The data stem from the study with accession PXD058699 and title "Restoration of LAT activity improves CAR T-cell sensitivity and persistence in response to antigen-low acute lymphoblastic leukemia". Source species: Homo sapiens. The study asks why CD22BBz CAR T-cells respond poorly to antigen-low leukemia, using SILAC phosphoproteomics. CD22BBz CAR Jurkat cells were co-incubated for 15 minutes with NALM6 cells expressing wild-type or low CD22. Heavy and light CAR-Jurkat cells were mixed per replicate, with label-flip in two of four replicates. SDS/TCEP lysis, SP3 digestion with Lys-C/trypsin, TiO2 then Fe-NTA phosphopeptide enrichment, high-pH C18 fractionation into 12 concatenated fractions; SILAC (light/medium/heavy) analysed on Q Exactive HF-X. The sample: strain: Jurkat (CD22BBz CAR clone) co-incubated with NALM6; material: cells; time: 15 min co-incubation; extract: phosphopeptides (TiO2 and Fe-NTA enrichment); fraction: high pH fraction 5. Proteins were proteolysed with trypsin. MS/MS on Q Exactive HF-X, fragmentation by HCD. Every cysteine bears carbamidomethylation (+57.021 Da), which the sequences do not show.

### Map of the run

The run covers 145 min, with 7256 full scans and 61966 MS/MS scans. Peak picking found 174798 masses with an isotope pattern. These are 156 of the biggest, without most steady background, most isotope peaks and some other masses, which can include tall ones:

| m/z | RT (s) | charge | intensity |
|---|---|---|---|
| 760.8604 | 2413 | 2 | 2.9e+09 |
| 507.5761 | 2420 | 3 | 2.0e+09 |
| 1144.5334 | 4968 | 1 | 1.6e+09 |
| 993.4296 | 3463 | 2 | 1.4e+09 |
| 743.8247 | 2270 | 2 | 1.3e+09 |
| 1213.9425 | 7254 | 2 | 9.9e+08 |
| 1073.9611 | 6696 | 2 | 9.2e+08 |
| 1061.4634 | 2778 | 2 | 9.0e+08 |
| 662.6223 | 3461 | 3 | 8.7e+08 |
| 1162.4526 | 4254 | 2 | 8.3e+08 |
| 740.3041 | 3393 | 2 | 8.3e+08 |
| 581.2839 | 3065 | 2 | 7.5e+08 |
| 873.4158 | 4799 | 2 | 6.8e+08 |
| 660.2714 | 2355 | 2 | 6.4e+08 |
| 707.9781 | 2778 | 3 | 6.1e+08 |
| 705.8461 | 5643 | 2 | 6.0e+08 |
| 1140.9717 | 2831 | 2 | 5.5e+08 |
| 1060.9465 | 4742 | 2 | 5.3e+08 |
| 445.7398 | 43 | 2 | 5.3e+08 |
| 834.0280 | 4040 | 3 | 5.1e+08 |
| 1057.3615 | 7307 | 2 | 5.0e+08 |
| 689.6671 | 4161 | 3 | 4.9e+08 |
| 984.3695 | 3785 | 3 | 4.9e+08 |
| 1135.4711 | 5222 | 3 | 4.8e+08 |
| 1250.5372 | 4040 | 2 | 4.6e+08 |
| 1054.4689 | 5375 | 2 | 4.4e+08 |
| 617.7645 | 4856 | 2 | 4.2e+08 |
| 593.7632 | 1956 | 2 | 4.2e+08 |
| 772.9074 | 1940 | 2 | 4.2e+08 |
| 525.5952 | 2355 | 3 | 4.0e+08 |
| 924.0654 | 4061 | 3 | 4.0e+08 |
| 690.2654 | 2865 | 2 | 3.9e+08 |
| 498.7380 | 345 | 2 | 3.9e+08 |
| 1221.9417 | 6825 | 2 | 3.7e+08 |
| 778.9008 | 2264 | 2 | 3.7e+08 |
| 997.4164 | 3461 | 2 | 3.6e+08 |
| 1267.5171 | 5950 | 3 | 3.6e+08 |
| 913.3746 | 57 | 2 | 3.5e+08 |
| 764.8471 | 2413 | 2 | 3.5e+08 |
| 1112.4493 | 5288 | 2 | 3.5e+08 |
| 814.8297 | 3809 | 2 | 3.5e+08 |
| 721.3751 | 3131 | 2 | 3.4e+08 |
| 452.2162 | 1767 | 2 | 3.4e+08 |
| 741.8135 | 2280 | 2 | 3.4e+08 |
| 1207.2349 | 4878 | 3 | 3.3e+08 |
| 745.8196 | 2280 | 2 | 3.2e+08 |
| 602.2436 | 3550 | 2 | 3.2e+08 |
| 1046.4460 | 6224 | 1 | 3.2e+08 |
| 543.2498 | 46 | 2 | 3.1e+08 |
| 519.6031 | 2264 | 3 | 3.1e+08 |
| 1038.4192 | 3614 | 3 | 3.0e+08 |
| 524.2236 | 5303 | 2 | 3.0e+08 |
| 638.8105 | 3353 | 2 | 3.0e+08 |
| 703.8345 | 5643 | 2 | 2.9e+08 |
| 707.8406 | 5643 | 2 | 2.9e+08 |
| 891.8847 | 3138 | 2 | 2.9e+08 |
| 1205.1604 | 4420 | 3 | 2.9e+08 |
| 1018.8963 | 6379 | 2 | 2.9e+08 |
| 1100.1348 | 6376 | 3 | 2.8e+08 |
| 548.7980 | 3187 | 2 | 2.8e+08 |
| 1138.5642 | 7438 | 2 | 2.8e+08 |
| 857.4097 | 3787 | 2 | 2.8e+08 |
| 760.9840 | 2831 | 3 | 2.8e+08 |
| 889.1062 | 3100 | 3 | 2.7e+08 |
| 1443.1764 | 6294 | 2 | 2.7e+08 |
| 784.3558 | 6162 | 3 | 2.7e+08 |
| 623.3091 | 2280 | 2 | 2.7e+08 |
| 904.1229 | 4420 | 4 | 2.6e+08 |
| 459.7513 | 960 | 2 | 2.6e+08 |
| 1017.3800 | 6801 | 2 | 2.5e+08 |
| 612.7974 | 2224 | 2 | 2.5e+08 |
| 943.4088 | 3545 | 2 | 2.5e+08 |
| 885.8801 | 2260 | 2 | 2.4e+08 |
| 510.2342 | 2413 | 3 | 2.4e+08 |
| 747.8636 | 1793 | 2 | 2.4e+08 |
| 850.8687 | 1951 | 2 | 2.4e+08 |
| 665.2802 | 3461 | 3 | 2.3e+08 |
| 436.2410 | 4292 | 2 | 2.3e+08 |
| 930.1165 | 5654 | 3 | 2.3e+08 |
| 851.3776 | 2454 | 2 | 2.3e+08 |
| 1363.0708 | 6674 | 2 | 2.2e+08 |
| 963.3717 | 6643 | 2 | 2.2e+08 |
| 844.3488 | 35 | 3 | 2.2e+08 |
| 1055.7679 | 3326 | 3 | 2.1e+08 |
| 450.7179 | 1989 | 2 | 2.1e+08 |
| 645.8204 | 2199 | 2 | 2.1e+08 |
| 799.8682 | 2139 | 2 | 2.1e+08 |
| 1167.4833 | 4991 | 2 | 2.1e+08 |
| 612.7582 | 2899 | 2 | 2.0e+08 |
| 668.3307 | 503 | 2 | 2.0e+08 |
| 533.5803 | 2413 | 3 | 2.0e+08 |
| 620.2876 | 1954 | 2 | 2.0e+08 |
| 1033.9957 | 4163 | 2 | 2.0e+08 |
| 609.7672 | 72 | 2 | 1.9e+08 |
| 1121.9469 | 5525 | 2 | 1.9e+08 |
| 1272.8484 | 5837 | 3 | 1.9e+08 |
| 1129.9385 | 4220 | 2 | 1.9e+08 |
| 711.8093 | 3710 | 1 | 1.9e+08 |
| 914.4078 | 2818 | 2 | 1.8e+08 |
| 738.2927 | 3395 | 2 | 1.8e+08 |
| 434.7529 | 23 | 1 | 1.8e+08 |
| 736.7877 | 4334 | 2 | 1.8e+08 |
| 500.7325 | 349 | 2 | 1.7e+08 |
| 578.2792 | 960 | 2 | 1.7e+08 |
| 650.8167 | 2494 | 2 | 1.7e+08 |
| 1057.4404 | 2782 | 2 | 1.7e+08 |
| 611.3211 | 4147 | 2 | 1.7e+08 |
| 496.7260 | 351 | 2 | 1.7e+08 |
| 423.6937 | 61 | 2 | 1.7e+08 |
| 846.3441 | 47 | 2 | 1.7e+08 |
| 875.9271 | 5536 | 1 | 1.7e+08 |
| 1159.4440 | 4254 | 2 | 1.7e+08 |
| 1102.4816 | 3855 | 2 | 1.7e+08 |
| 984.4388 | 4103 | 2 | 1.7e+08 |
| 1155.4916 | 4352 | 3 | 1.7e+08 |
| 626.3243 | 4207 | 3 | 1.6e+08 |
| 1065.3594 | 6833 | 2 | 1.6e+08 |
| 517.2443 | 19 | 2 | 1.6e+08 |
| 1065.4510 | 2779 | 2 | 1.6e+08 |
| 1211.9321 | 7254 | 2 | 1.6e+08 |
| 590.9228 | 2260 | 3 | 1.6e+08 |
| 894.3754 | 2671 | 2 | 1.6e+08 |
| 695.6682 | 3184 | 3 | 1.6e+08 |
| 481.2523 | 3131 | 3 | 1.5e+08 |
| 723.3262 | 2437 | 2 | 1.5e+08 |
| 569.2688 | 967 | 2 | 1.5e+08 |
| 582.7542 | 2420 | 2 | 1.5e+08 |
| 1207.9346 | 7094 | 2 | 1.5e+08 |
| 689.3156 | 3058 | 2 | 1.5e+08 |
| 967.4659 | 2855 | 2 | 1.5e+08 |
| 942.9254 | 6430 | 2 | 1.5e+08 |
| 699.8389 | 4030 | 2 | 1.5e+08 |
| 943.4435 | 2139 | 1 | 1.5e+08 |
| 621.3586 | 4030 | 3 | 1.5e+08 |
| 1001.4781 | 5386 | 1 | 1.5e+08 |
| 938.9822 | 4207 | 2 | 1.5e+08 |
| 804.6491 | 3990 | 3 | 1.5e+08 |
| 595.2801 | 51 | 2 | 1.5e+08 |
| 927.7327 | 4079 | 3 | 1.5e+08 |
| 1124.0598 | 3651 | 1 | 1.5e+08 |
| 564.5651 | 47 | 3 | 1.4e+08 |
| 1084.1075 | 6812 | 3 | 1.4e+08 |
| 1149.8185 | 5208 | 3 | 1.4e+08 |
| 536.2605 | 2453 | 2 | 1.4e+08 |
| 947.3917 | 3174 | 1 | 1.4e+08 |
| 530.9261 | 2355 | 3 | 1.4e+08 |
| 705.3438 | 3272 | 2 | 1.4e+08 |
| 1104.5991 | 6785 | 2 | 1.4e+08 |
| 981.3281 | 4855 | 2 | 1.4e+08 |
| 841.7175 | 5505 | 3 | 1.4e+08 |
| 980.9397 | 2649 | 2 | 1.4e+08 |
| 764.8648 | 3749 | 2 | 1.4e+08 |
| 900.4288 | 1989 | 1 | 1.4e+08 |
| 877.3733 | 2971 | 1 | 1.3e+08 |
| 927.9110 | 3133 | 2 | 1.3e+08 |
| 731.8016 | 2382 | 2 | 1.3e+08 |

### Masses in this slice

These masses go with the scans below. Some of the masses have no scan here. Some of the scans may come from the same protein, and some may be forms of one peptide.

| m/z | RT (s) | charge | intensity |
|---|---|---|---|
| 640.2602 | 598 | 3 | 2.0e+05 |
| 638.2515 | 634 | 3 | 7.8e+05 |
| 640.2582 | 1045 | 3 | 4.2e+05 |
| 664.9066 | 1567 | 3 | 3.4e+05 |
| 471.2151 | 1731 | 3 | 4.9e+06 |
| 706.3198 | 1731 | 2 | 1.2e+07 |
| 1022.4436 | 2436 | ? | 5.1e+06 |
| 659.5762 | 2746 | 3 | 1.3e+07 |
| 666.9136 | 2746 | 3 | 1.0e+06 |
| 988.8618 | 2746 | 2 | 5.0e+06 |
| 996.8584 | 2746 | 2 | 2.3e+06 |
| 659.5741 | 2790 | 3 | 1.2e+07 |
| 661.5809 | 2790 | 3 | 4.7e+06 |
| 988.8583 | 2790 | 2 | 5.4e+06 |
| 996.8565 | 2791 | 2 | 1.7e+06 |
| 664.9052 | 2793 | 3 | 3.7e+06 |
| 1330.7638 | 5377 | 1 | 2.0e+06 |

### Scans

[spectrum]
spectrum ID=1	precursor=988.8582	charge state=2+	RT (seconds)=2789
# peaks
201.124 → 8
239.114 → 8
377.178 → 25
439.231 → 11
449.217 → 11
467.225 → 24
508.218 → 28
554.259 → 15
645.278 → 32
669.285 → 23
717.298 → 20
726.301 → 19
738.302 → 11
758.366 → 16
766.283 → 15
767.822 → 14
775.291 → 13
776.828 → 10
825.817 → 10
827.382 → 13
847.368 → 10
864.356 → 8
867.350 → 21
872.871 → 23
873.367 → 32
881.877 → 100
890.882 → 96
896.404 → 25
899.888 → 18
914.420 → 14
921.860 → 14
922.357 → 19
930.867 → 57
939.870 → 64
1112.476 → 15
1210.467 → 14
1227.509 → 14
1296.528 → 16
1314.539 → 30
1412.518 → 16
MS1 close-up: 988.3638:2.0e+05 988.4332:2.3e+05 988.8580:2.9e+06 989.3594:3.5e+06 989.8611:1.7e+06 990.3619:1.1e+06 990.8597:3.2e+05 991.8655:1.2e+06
Interpretation: DLTHSDS[+79.9663]ESS[+79.9663]LHMSDR, 85%; alternatively DLTHSDS[+79.9663]ES[+79.9663]SLHMSDR, 10%
These differ only in where the modification sits.
Source protein: Stromal interaction molecule 1 (STIM1, Q13586)
Labelled peaks (top candidate):
201.124	a2
239.114	internal TH
377.178	y3
439.231	a4
449.217	b4-H2O
467.225	b4
508.218	y4
554.259	b5
645.278	y5
669.285	b6
738.302	b7-H3PO4
758.366	y6
775.291	y13-H3PO4++
825.817	y14-H3PO4++
827.382	y7-H3PO4
867.350	b8-H3PO4
914.420	y8-H3PO4
939.870	prec-H3PO4++
1210.467	y10-H3PO4
1412.518	y12-H3PO4

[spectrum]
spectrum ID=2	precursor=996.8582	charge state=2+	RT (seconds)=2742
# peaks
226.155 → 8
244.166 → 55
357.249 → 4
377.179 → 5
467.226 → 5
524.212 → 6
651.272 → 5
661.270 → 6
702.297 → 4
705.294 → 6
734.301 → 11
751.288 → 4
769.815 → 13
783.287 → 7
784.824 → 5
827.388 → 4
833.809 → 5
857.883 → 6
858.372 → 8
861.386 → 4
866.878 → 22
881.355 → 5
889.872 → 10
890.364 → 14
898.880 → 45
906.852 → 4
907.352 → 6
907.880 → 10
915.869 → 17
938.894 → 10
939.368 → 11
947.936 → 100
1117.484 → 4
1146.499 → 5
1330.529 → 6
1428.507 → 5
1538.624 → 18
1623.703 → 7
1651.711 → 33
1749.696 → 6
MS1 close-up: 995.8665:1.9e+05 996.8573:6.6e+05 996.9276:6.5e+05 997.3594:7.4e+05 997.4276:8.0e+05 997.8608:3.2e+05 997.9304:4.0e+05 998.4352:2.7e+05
Interpretation: DLTHS[+79.9663]DSES[+79.9663]SLHM[+15.9949]SDR, 50%; alternatively DLTHS[+79.9663]DS[+79.9663]ESSLHM[+15.9949]SDR, 35%
These differ only in where the modification sits.
Source protein: Stromal interaction molecule 1 (STIM1, Q13586)
Labelled peaks (top candidate):
377.179	y3
467.226	b4
524.212	y4
651.272	b6-H3PO4
661.270	y5
783.287	y13-H3PO4++
833.809	y14-H3PO4++
861.386	y7
1428.507	y12-H3PO4

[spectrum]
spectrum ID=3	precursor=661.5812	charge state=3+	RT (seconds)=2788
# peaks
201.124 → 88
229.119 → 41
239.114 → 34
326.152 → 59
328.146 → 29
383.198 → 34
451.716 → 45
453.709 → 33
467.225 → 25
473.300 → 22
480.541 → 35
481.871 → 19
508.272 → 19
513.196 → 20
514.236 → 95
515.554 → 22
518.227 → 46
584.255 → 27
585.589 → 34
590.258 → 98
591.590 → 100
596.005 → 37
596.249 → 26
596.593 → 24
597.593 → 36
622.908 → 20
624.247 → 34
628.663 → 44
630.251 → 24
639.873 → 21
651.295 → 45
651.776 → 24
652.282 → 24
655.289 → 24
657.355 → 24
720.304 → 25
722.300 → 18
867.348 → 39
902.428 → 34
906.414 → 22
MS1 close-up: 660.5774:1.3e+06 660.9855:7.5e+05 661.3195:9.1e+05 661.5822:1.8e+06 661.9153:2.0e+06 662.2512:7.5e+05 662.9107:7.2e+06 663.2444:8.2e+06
Interpretation: DLTHSDSES[+79.9663]S[+79.9663]LHMSDR[+6.0201], 30%; alternatively DLTHSDS[+79.9663]ESS[+79.9663]LHMSDR[+6.0201], 15%; alternatively DLTHSDS[+79.9663]ES[+79.9663]SLHMSDR[+6.0201], 15%; alternatively DLTHS[+79.9663]DSES[+79.9663]SLHMSDR[+6.0201], 10%
These differ only in where the modification sits.
Source protein: Stromal interaction molecule 1 (STIM1, Q13586), if the peptide is right
Labelled peaks (top candidate):
201.124	a2
229.119	b2
326.152	y5++
383.198	y3
467.225	b4
514.236	y4
651.295	y5
867.348	b8-H2O

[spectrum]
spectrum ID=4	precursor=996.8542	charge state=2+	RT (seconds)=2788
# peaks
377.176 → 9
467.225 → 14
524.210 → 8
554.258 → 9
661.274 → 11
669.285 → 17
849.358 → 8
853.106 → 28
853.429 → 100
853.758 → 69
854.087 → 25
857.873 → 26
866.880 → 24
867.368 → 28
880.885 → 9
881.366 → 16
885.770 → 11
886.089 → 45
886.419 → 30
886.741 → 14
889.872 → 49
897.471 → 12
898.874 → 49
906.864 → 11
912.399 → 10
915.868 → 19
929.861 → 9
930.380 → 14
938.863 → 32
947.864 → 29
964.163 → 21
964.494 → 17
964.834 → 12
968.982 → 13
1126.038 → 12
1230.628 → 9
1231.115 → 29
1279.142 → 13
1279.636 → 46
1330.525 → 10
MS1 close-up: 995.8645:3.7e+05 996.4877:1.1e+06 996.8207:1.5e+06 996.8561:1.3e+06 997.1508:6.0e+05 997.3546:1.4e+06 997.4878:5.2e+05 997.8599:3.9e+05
Interpretation: DLTHSDS[+79.9663]ESS[+79.9663]LHM[+15.9949]SDR, 40%; alternatively DLTHSDSES[+79.9663]S[+79.9663]LHM[+15.9949]SDR, 30%; alternatively DLTHSDS[+79.9663]ES[+79.9663]SLHM[+15.9949]SDR, 20%
These differ only in where the modification sits.
Source protein: Stromal interaction molecule 1 (STIM1, Q13586)
Labelled peaks (top candidate):
377.176	y3
467.225	b4
524.210	y4
554.258	b5
661.274	y5
669.285	b6
947.864	prec-H3PO4++

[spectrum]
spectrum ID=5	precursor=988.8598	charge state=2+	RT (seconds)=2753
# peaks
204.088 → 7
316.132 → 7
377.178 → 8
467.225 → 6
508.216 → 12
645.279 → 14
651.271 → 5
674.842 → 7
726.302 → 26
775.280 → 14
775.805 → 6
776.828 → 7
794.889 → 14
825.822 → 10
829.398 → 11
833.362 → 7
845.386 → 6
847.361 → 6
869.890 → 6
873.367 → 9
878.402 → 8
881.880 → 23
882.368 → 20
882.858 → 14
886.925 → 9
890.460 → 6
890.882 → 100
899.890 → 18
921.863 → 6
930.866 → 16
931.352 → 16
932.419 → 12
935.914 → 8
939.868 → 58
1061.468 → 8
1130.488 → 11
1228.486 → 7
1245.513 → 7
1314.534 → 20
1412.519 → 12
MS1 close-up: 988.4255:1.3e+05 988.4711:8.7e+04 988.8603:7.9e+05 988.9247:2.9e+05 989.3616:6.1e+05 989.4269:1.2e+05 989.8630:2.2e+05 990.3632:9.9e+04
The same precursor as scan 1. A modification may sit on another residue here, which would move the fragments between the two sites. The peaks in common include scan 1's b4, y3, y4 and y5.
Interpretation: DLTHS[+79.9663]DS[+79.9663]ESSLHMSDR, 99%
Source protein: Stromal interaction molecule 1 (STIM1, Q13586)
Labelled peaks:
377.178	y3
467.225	b4
508.216	y4
645.279	y5
651.271	b6-H3PO4
775.280	y13-H3PO4++
825.822	y14-H3PO4++
845.386	y7
882.368	y15-H3PO4++
931.352	y15++
932.419	y8
939.868	prec-H3PO4++
1061.468	y9
1130.488	y10-H3PO4
1228.486	y10
1245.513	y11-H3PO4
1412.519	y12-H3PO4

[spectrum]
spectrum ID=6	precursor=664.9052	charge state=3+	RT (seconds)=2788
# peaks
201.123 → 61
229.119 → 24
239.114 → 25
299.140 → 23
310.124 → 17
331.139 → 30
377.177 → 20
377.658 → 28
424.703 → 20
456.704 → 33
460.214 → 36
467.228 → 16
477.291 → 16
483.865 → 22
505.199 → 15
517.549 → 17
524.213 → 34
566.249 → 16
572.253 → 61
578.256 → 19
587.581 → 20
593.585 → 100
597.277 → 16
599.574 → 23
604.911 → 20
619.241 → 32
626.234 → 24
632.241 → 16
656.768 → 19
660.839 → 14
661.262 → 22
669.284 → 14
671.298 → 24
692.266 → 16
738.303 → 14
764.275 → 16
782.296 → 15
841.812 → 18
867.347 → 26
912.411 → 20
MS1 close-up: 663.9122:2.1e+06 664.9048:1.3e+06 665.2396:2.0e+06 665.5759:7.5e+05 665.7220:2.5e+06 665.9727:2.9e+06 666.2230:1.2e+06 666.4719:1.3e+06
Interpretation: DLTHSDSES[+79.9663]S[+79.9663]LHM[+15.9949]SDR, 40%; alternatively DLTHSDS[+79.9663]ESS[+79.9663]LHM[+15.9949]SDR, 30%; alternatively DLTHSDS[+79.9663]ES[+79.9663]SLHM[+15.9949]SDR, 15%
These differ only in where the modification sits.
Source protein: Stromal interaction molecule 1 (STIM1, Q13586)
Labelled peaks (top candidate):
201.123	a2
229.119	b2
299.140	y5-CH4SO++
331.139	y5++
377.177	y3
460.214	y4-CH4SO
467.228	b4
524.213	y4
597.277	y5-CH4SO
632.241	prec-H3PO4+++
669.284	b6
738.303	b7-H2O
867.347	b8-H2O

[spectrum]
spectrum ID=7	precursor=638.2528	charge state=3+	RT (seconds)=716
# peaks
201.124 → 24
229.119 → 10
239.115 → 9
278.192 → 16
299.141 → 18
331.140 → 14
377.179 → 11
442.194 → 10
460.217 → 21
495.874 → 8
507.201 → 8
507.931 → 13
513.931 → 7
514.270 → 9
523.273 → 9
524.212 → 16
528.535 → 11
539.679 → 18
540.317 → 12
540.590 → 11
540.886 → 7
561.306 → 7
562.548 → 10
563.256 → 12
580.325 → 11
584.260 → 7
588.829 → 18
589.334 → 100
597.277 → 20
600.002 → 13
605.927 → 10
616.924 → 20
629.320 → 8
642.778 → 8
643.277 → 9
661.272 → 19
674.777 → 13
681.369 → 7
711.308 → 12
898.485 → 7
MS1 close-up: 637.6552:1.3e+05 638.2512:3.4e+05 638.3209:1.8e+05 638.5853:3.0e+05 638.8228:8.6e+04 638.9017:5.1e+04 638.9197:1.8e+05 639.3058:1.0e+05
Interpretation: DLTHS[+79.9663]DSESSLHM[+15.9949]SDR, 25%; alternatively DLTHSDSES[+79.9663]SLHM[+15.9949]SDR, 25%; alternatively DLTHSDSESS[+79.9663]LHM[+15.9949]SDR, 20%; alternatively DLTHSDS[+79.9663]ESSLHM[+15.9949]SDR, 10%
These differ only in where the modification sits.
Source protein: Stromal interaction molecule 1 (STIM1, Q13586)
Labelled peaks (top candidate):
201.124	a2
229.119	b2
299.141	y5-CH4SO++
331.140	y5++
377.179	y3
460.217	y4-CH4SO
524.212	y4
528.535	y13+++
597.277	y5-CH4SO
661.272	y5
674.777	y12-H3PO4++

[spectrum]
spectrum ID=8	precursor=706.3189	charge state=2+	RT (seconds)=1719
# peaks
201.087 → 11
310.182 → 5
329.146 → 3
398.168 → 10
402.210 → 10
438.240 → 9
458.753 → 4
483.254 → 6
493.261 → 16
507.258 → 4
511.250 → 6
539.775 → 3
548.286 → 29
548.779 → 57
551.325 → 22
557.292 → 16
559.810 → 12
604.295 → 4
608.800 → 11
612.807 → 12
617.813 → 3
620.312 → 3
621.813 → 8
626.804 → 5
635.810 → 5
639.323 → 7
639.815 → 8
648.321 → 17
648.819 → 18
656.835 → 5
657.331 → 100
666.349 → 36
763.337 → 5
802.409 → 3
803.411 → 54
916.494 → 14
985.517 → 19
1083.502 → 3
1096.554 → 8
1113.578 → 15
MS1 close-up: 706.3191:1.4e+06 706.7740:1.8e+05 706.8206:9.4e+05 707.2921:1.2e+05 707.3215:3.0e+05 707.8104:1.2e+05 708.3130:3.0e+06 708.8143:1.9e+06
Interpretation: AEQS[+79.9663]LHDLQER[+6.0201], 99%
Source protein: Stromal interaction molecule 1 (STIM1, Q13586)
Labelled peaks:
201.087	b2
310.182	y2
329.146	b3
398.168	b4-H3PO4
402.210	y6++
438.240	y3
458.753	y7++
493.261	y8-H3PO4++
511.250	b5-H3PO4
551.325	y4
557.292	y9-H3PO4++
621.813	y10-H3PO4++
657.331	prec-H3PO4++
666.349	y5
763.337	b7-H3PO4
803.411	y6
916.494	y7
985.517	y8-H3PO4
1083.502	y8
1113.578	y9-H3PO4

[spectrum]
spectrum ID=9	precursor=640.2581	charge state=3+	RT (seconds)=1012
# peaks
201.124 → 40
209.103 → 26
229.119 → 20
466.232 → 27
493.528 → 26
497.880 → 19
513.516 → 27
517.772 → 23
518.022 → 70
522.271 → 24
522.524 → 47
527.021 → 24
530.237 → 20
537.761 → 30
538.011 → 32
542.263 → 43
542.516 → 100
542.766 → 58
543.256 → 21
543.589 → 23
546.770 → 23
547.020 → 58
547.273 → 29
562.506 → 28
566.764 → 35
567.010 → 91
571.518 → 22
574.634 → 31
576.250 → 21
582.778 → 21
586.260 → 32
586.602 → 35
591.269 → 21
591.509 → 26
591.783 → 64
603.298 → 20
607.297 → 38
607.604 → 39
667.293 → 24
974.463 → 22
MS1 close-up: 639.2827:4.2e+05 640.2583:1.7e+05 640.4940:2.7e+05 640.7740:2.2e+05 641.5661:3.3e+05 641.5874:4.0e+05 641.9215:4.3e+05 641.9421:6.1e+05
Interpretation: DLTHSDSESS[+79.9663]LHM[+15.9949]SDR[+6.0201], 15%; alternatively DLTHSDSES[+79.9663]SLHM[+15.9949]SDR[+6.0201], 15%; alternatively DLTHS[+79.9663]DSESSLHM[+15.9949]SDR[+6.0201], 10%
These differ only in where the modification sits.
Source protein: Stromal interaction molecule 1 (STIM1, Q13586), if the peptide is right
Labelled peaks (top candidate):
201.124	a2
229.119	b2
466.232	y4-CH4SO
530.237	y4
603.298	y5-CH4SO
607.604	prec-H3PO4+++
667.293	y5

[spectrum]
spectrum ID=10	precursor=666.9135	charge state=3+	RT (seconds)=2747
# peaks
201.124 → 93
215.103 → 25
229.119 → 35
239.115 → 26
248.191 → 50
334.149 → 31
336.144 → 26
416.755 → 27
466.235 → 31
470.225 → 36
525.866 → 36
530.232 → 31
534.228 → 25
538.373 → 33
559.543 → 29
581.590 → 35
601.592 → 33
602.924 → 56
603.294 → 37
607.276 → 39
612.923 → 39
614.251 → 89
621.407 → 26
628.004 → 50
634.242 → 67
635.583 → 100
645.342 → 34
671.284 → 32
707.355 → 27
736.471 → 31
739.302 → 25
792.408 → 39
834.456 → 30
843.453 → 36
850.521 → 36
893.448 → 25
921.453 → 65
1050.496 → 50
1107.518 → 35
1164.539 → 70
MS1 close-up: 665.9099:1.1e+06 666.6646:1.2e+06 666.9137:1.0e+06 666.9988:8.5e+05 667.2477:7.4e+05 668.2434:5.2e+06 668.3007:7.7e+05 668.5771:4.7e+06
Interpretation: no peptide assigned

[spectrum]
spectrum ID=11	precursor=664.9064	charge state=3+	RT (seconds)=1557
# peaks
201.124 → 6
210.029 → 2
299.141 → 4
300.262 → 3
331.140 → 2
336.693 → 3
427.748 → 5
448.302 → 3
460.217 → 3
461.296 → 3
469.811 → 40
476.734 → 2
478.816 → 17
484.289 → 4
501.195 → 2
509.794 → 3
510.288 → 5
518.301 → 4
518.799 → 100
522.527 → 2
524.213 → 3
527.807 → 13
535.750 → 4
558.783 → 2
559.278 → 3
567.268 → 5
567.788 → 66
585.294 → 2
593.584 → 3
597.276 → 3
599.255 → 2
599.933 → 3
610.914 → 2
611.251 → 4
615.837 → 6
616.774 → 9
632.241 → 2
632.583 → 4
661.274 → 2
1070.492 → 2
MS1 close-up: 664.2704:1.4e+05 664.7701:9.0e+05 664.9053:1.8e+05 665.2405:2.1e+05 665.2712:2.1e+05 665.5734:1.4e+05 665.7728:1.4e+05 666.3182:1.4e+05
Interpretation: DLTHS[+79.9663]DSESS[+79.9663]LHM[+15.9949]SDR, 10%; alternatively DLTHS[+79.9663]DSES[+79.9663]SLHM[+15.9949]SDR, 10%; alternatively DLT[+79.9663]HSDSESS[+79.9663]LHM[+15.9949]SDR, 5%; alternatively DLTHS[+79.9663]DS[+79.9663]ESSLHM[+15.9949]SDR, 5%
These differ only in where the modification sits.
Source protein: Stromal interaction molecule 1 (STIM1, Q13586), if the peptide is right
Labelled peaks (top candidate):
201.124	a2
299.141	y5-CH4SO++
331.140	y5++
460.217	y4-CH4SO
524.213	y4
597.276	y5-CH4SO
632.241	prec-H3PO4+++
661.274	y5

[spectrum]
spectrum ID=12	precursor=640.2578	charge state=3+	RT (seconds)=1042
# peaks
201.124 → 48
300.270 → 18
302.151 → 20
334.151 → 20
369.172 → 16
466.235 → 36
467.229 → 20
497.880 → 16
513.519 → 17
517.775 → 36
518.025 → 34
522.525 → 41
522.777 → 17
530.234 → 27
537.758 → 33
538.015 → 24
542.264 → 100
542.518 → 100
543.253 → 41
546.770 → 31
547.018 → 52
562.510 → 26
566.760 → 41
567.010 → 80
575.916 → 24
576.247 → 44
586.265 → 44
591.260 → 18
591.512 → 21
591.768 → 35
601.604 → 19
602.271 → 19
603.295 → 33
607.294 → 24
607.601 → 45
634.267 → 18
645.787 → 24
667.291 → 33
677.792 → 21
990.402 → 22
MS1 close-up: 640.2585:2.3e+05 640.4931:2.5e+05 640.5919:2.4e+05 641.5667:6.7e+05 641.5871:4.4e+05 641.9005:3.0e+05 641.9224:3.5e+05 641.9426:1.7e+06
Interpretation: DLTHSDSES[+79.9663]SLHM[+15.9949]SDR[+6.0201], 20%; alternatively DLTHSDSESS[+79.9663]LHM[+15.9949]SDR[+6.0201], 15%; alternatively DLTHSDS[+79.9663]ESSLHM[+15.9949]SDR[+6.0201], 10%
These differ only in where the modification sits.
Source protein: Stromal interaction molecule 1 (STIM1, Q13586), if the peptide is right
Labelled peaks (top candidate):
201.124	a2
302.151	y5-CH4SO++
334.151	y5++
466.235	y4-CH4SO
467.229	b4
530.234	y4
603.295	y5-CH4SO
607.601	prec-H3PO4+++
634.267	y11-H3PO4++
667.291	y5
677.792	y12-H3PO4++

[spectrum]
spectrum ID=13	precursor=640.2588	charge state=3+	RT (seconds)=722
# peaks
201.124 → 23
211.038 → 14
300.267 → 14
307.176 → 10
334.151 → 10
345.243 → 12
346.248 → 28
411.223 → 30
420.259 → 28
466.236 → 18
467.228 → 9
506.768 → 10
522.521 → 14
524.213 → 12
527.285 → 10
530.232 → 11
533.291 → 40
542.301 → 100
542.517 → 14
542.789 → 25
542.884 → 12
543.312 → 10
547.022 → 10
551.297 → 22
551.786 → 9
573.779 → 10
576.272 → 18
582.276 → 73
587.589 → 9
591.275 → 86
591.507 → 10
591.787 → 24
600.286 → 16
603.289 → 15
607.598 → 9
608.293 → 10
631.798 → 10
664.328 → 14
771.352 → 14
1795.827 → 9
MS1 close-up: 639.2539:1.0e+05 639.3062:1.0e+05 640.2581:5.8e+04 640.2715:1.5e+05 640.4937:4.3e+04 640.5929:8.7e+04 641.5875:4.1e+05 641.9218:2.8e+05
Interpretation: DLTHSDSESS[+79.9663]LHM[+15.9949]SDR[+6.0201], 20%; alternatively DLTHS[+79.9663]DSESSLHM[+15.9949]SDR[+6.0201], 15%; alternatively DLTHSDSES[+79.9663]SLHM[+15.9949]SDR[+6.0201], 15%; alternatively DLTHSDS[+79.9663]ESSLHM[+15.9949]SDR[+6.0201], 5%
These differ only in where the modification sits.
Source protein: Stromal interaction molecule 1 (STIM1, Q13586), if the peptide is right
Labelled peaks (top candidate):
201.124	a2
334.151	y5++
466.236	y4-CH4SO
467.228	b4
530.232	y4
607.598	prec-H3PO4+++

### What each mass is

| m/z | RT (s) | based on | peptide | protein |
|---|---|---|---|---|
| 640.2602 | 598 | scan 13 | DLTHSDSESS[+79.9663]LHM[+15.9949]SDR[+6.0201] (only a guess) | STIM1, if the peptide is right |
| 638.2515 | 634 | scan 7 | DLTHS[+79.9663]DSESSLHM[+15.9949]SDR (site uncertain) | STIM1 |
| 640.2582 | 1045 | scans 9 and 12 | DLTHSDSES[+79.9663]SLHM[+15.9949]SDR[+6.0201] (only a guess) | STIM1, if the peptide is right |
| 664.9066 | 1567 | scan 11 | DLTHS[+79.9663]DSESS[+79.9663]LHM[+15.9949]SDR (only a guess) | STIM1, if the peptide is right |
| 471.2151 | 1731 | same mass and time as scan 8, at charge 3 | AEQS[+79.9663]LHDLQER[+6.0201] | STIM1 |
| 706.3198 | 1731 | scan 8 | AEQS[+79.9663]LHDLQER[+6.0201] | STIM1 |
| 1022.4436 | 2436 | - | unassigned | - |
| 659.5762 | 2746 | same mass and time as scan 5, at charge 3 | DLTHS[+79.9663]DS[+79.9663]ESSLHMSDR | STIM1 |
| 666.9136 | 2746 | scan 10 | unassigned | - |
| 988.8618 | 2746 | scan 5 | DLTHS[+79.9663]DS[+79.9663]ESSLHMSDR | STIM1 |
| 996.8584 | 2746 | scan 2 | DLTHS[+79.9663]DSES[+79.9663]SLHM[+15.9949]SDR (site uncertain) | STIM1 |
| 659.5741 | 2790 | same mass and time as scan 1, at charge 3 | DLTHSDS[+79.9663]ESS[+79.9663]LHMSDR (site uncertain) | STIM1 |
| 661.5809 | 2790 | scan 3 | DLTHSDSES[+79.9663]S[+79.9663]LHMSDR[+6.0201] (only a guess) | STIM1, if the peptide is right |
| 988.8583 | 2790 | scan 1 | DLTHSDS[+79.9663]ESS[+79.9663]LHMSDR (site uncertain) | STIM1 |
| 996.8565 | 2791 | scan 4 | DLTHSDS[+79.9663]ESS[+79.9663]LHM[+15.9949]SDR (site uncertain) | STIM1 |
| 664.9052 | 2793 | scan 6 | DLTHSDSES[+79.9663]S[+79.9663]LHM[+15.9949]SDR (site uncertain) | STIM1 |
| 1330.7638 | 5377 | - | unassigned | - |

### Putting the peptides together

- Scans 1, 2, 4, 5, 6, 7 and 8: 2 peptides of Stromal interaction molecule 1 (STIM1, Q13586). These scans cover residues 254-264 and 515-530 of its 685 residues. Scans 3, 9, 11, 12 and 13 may belong here too.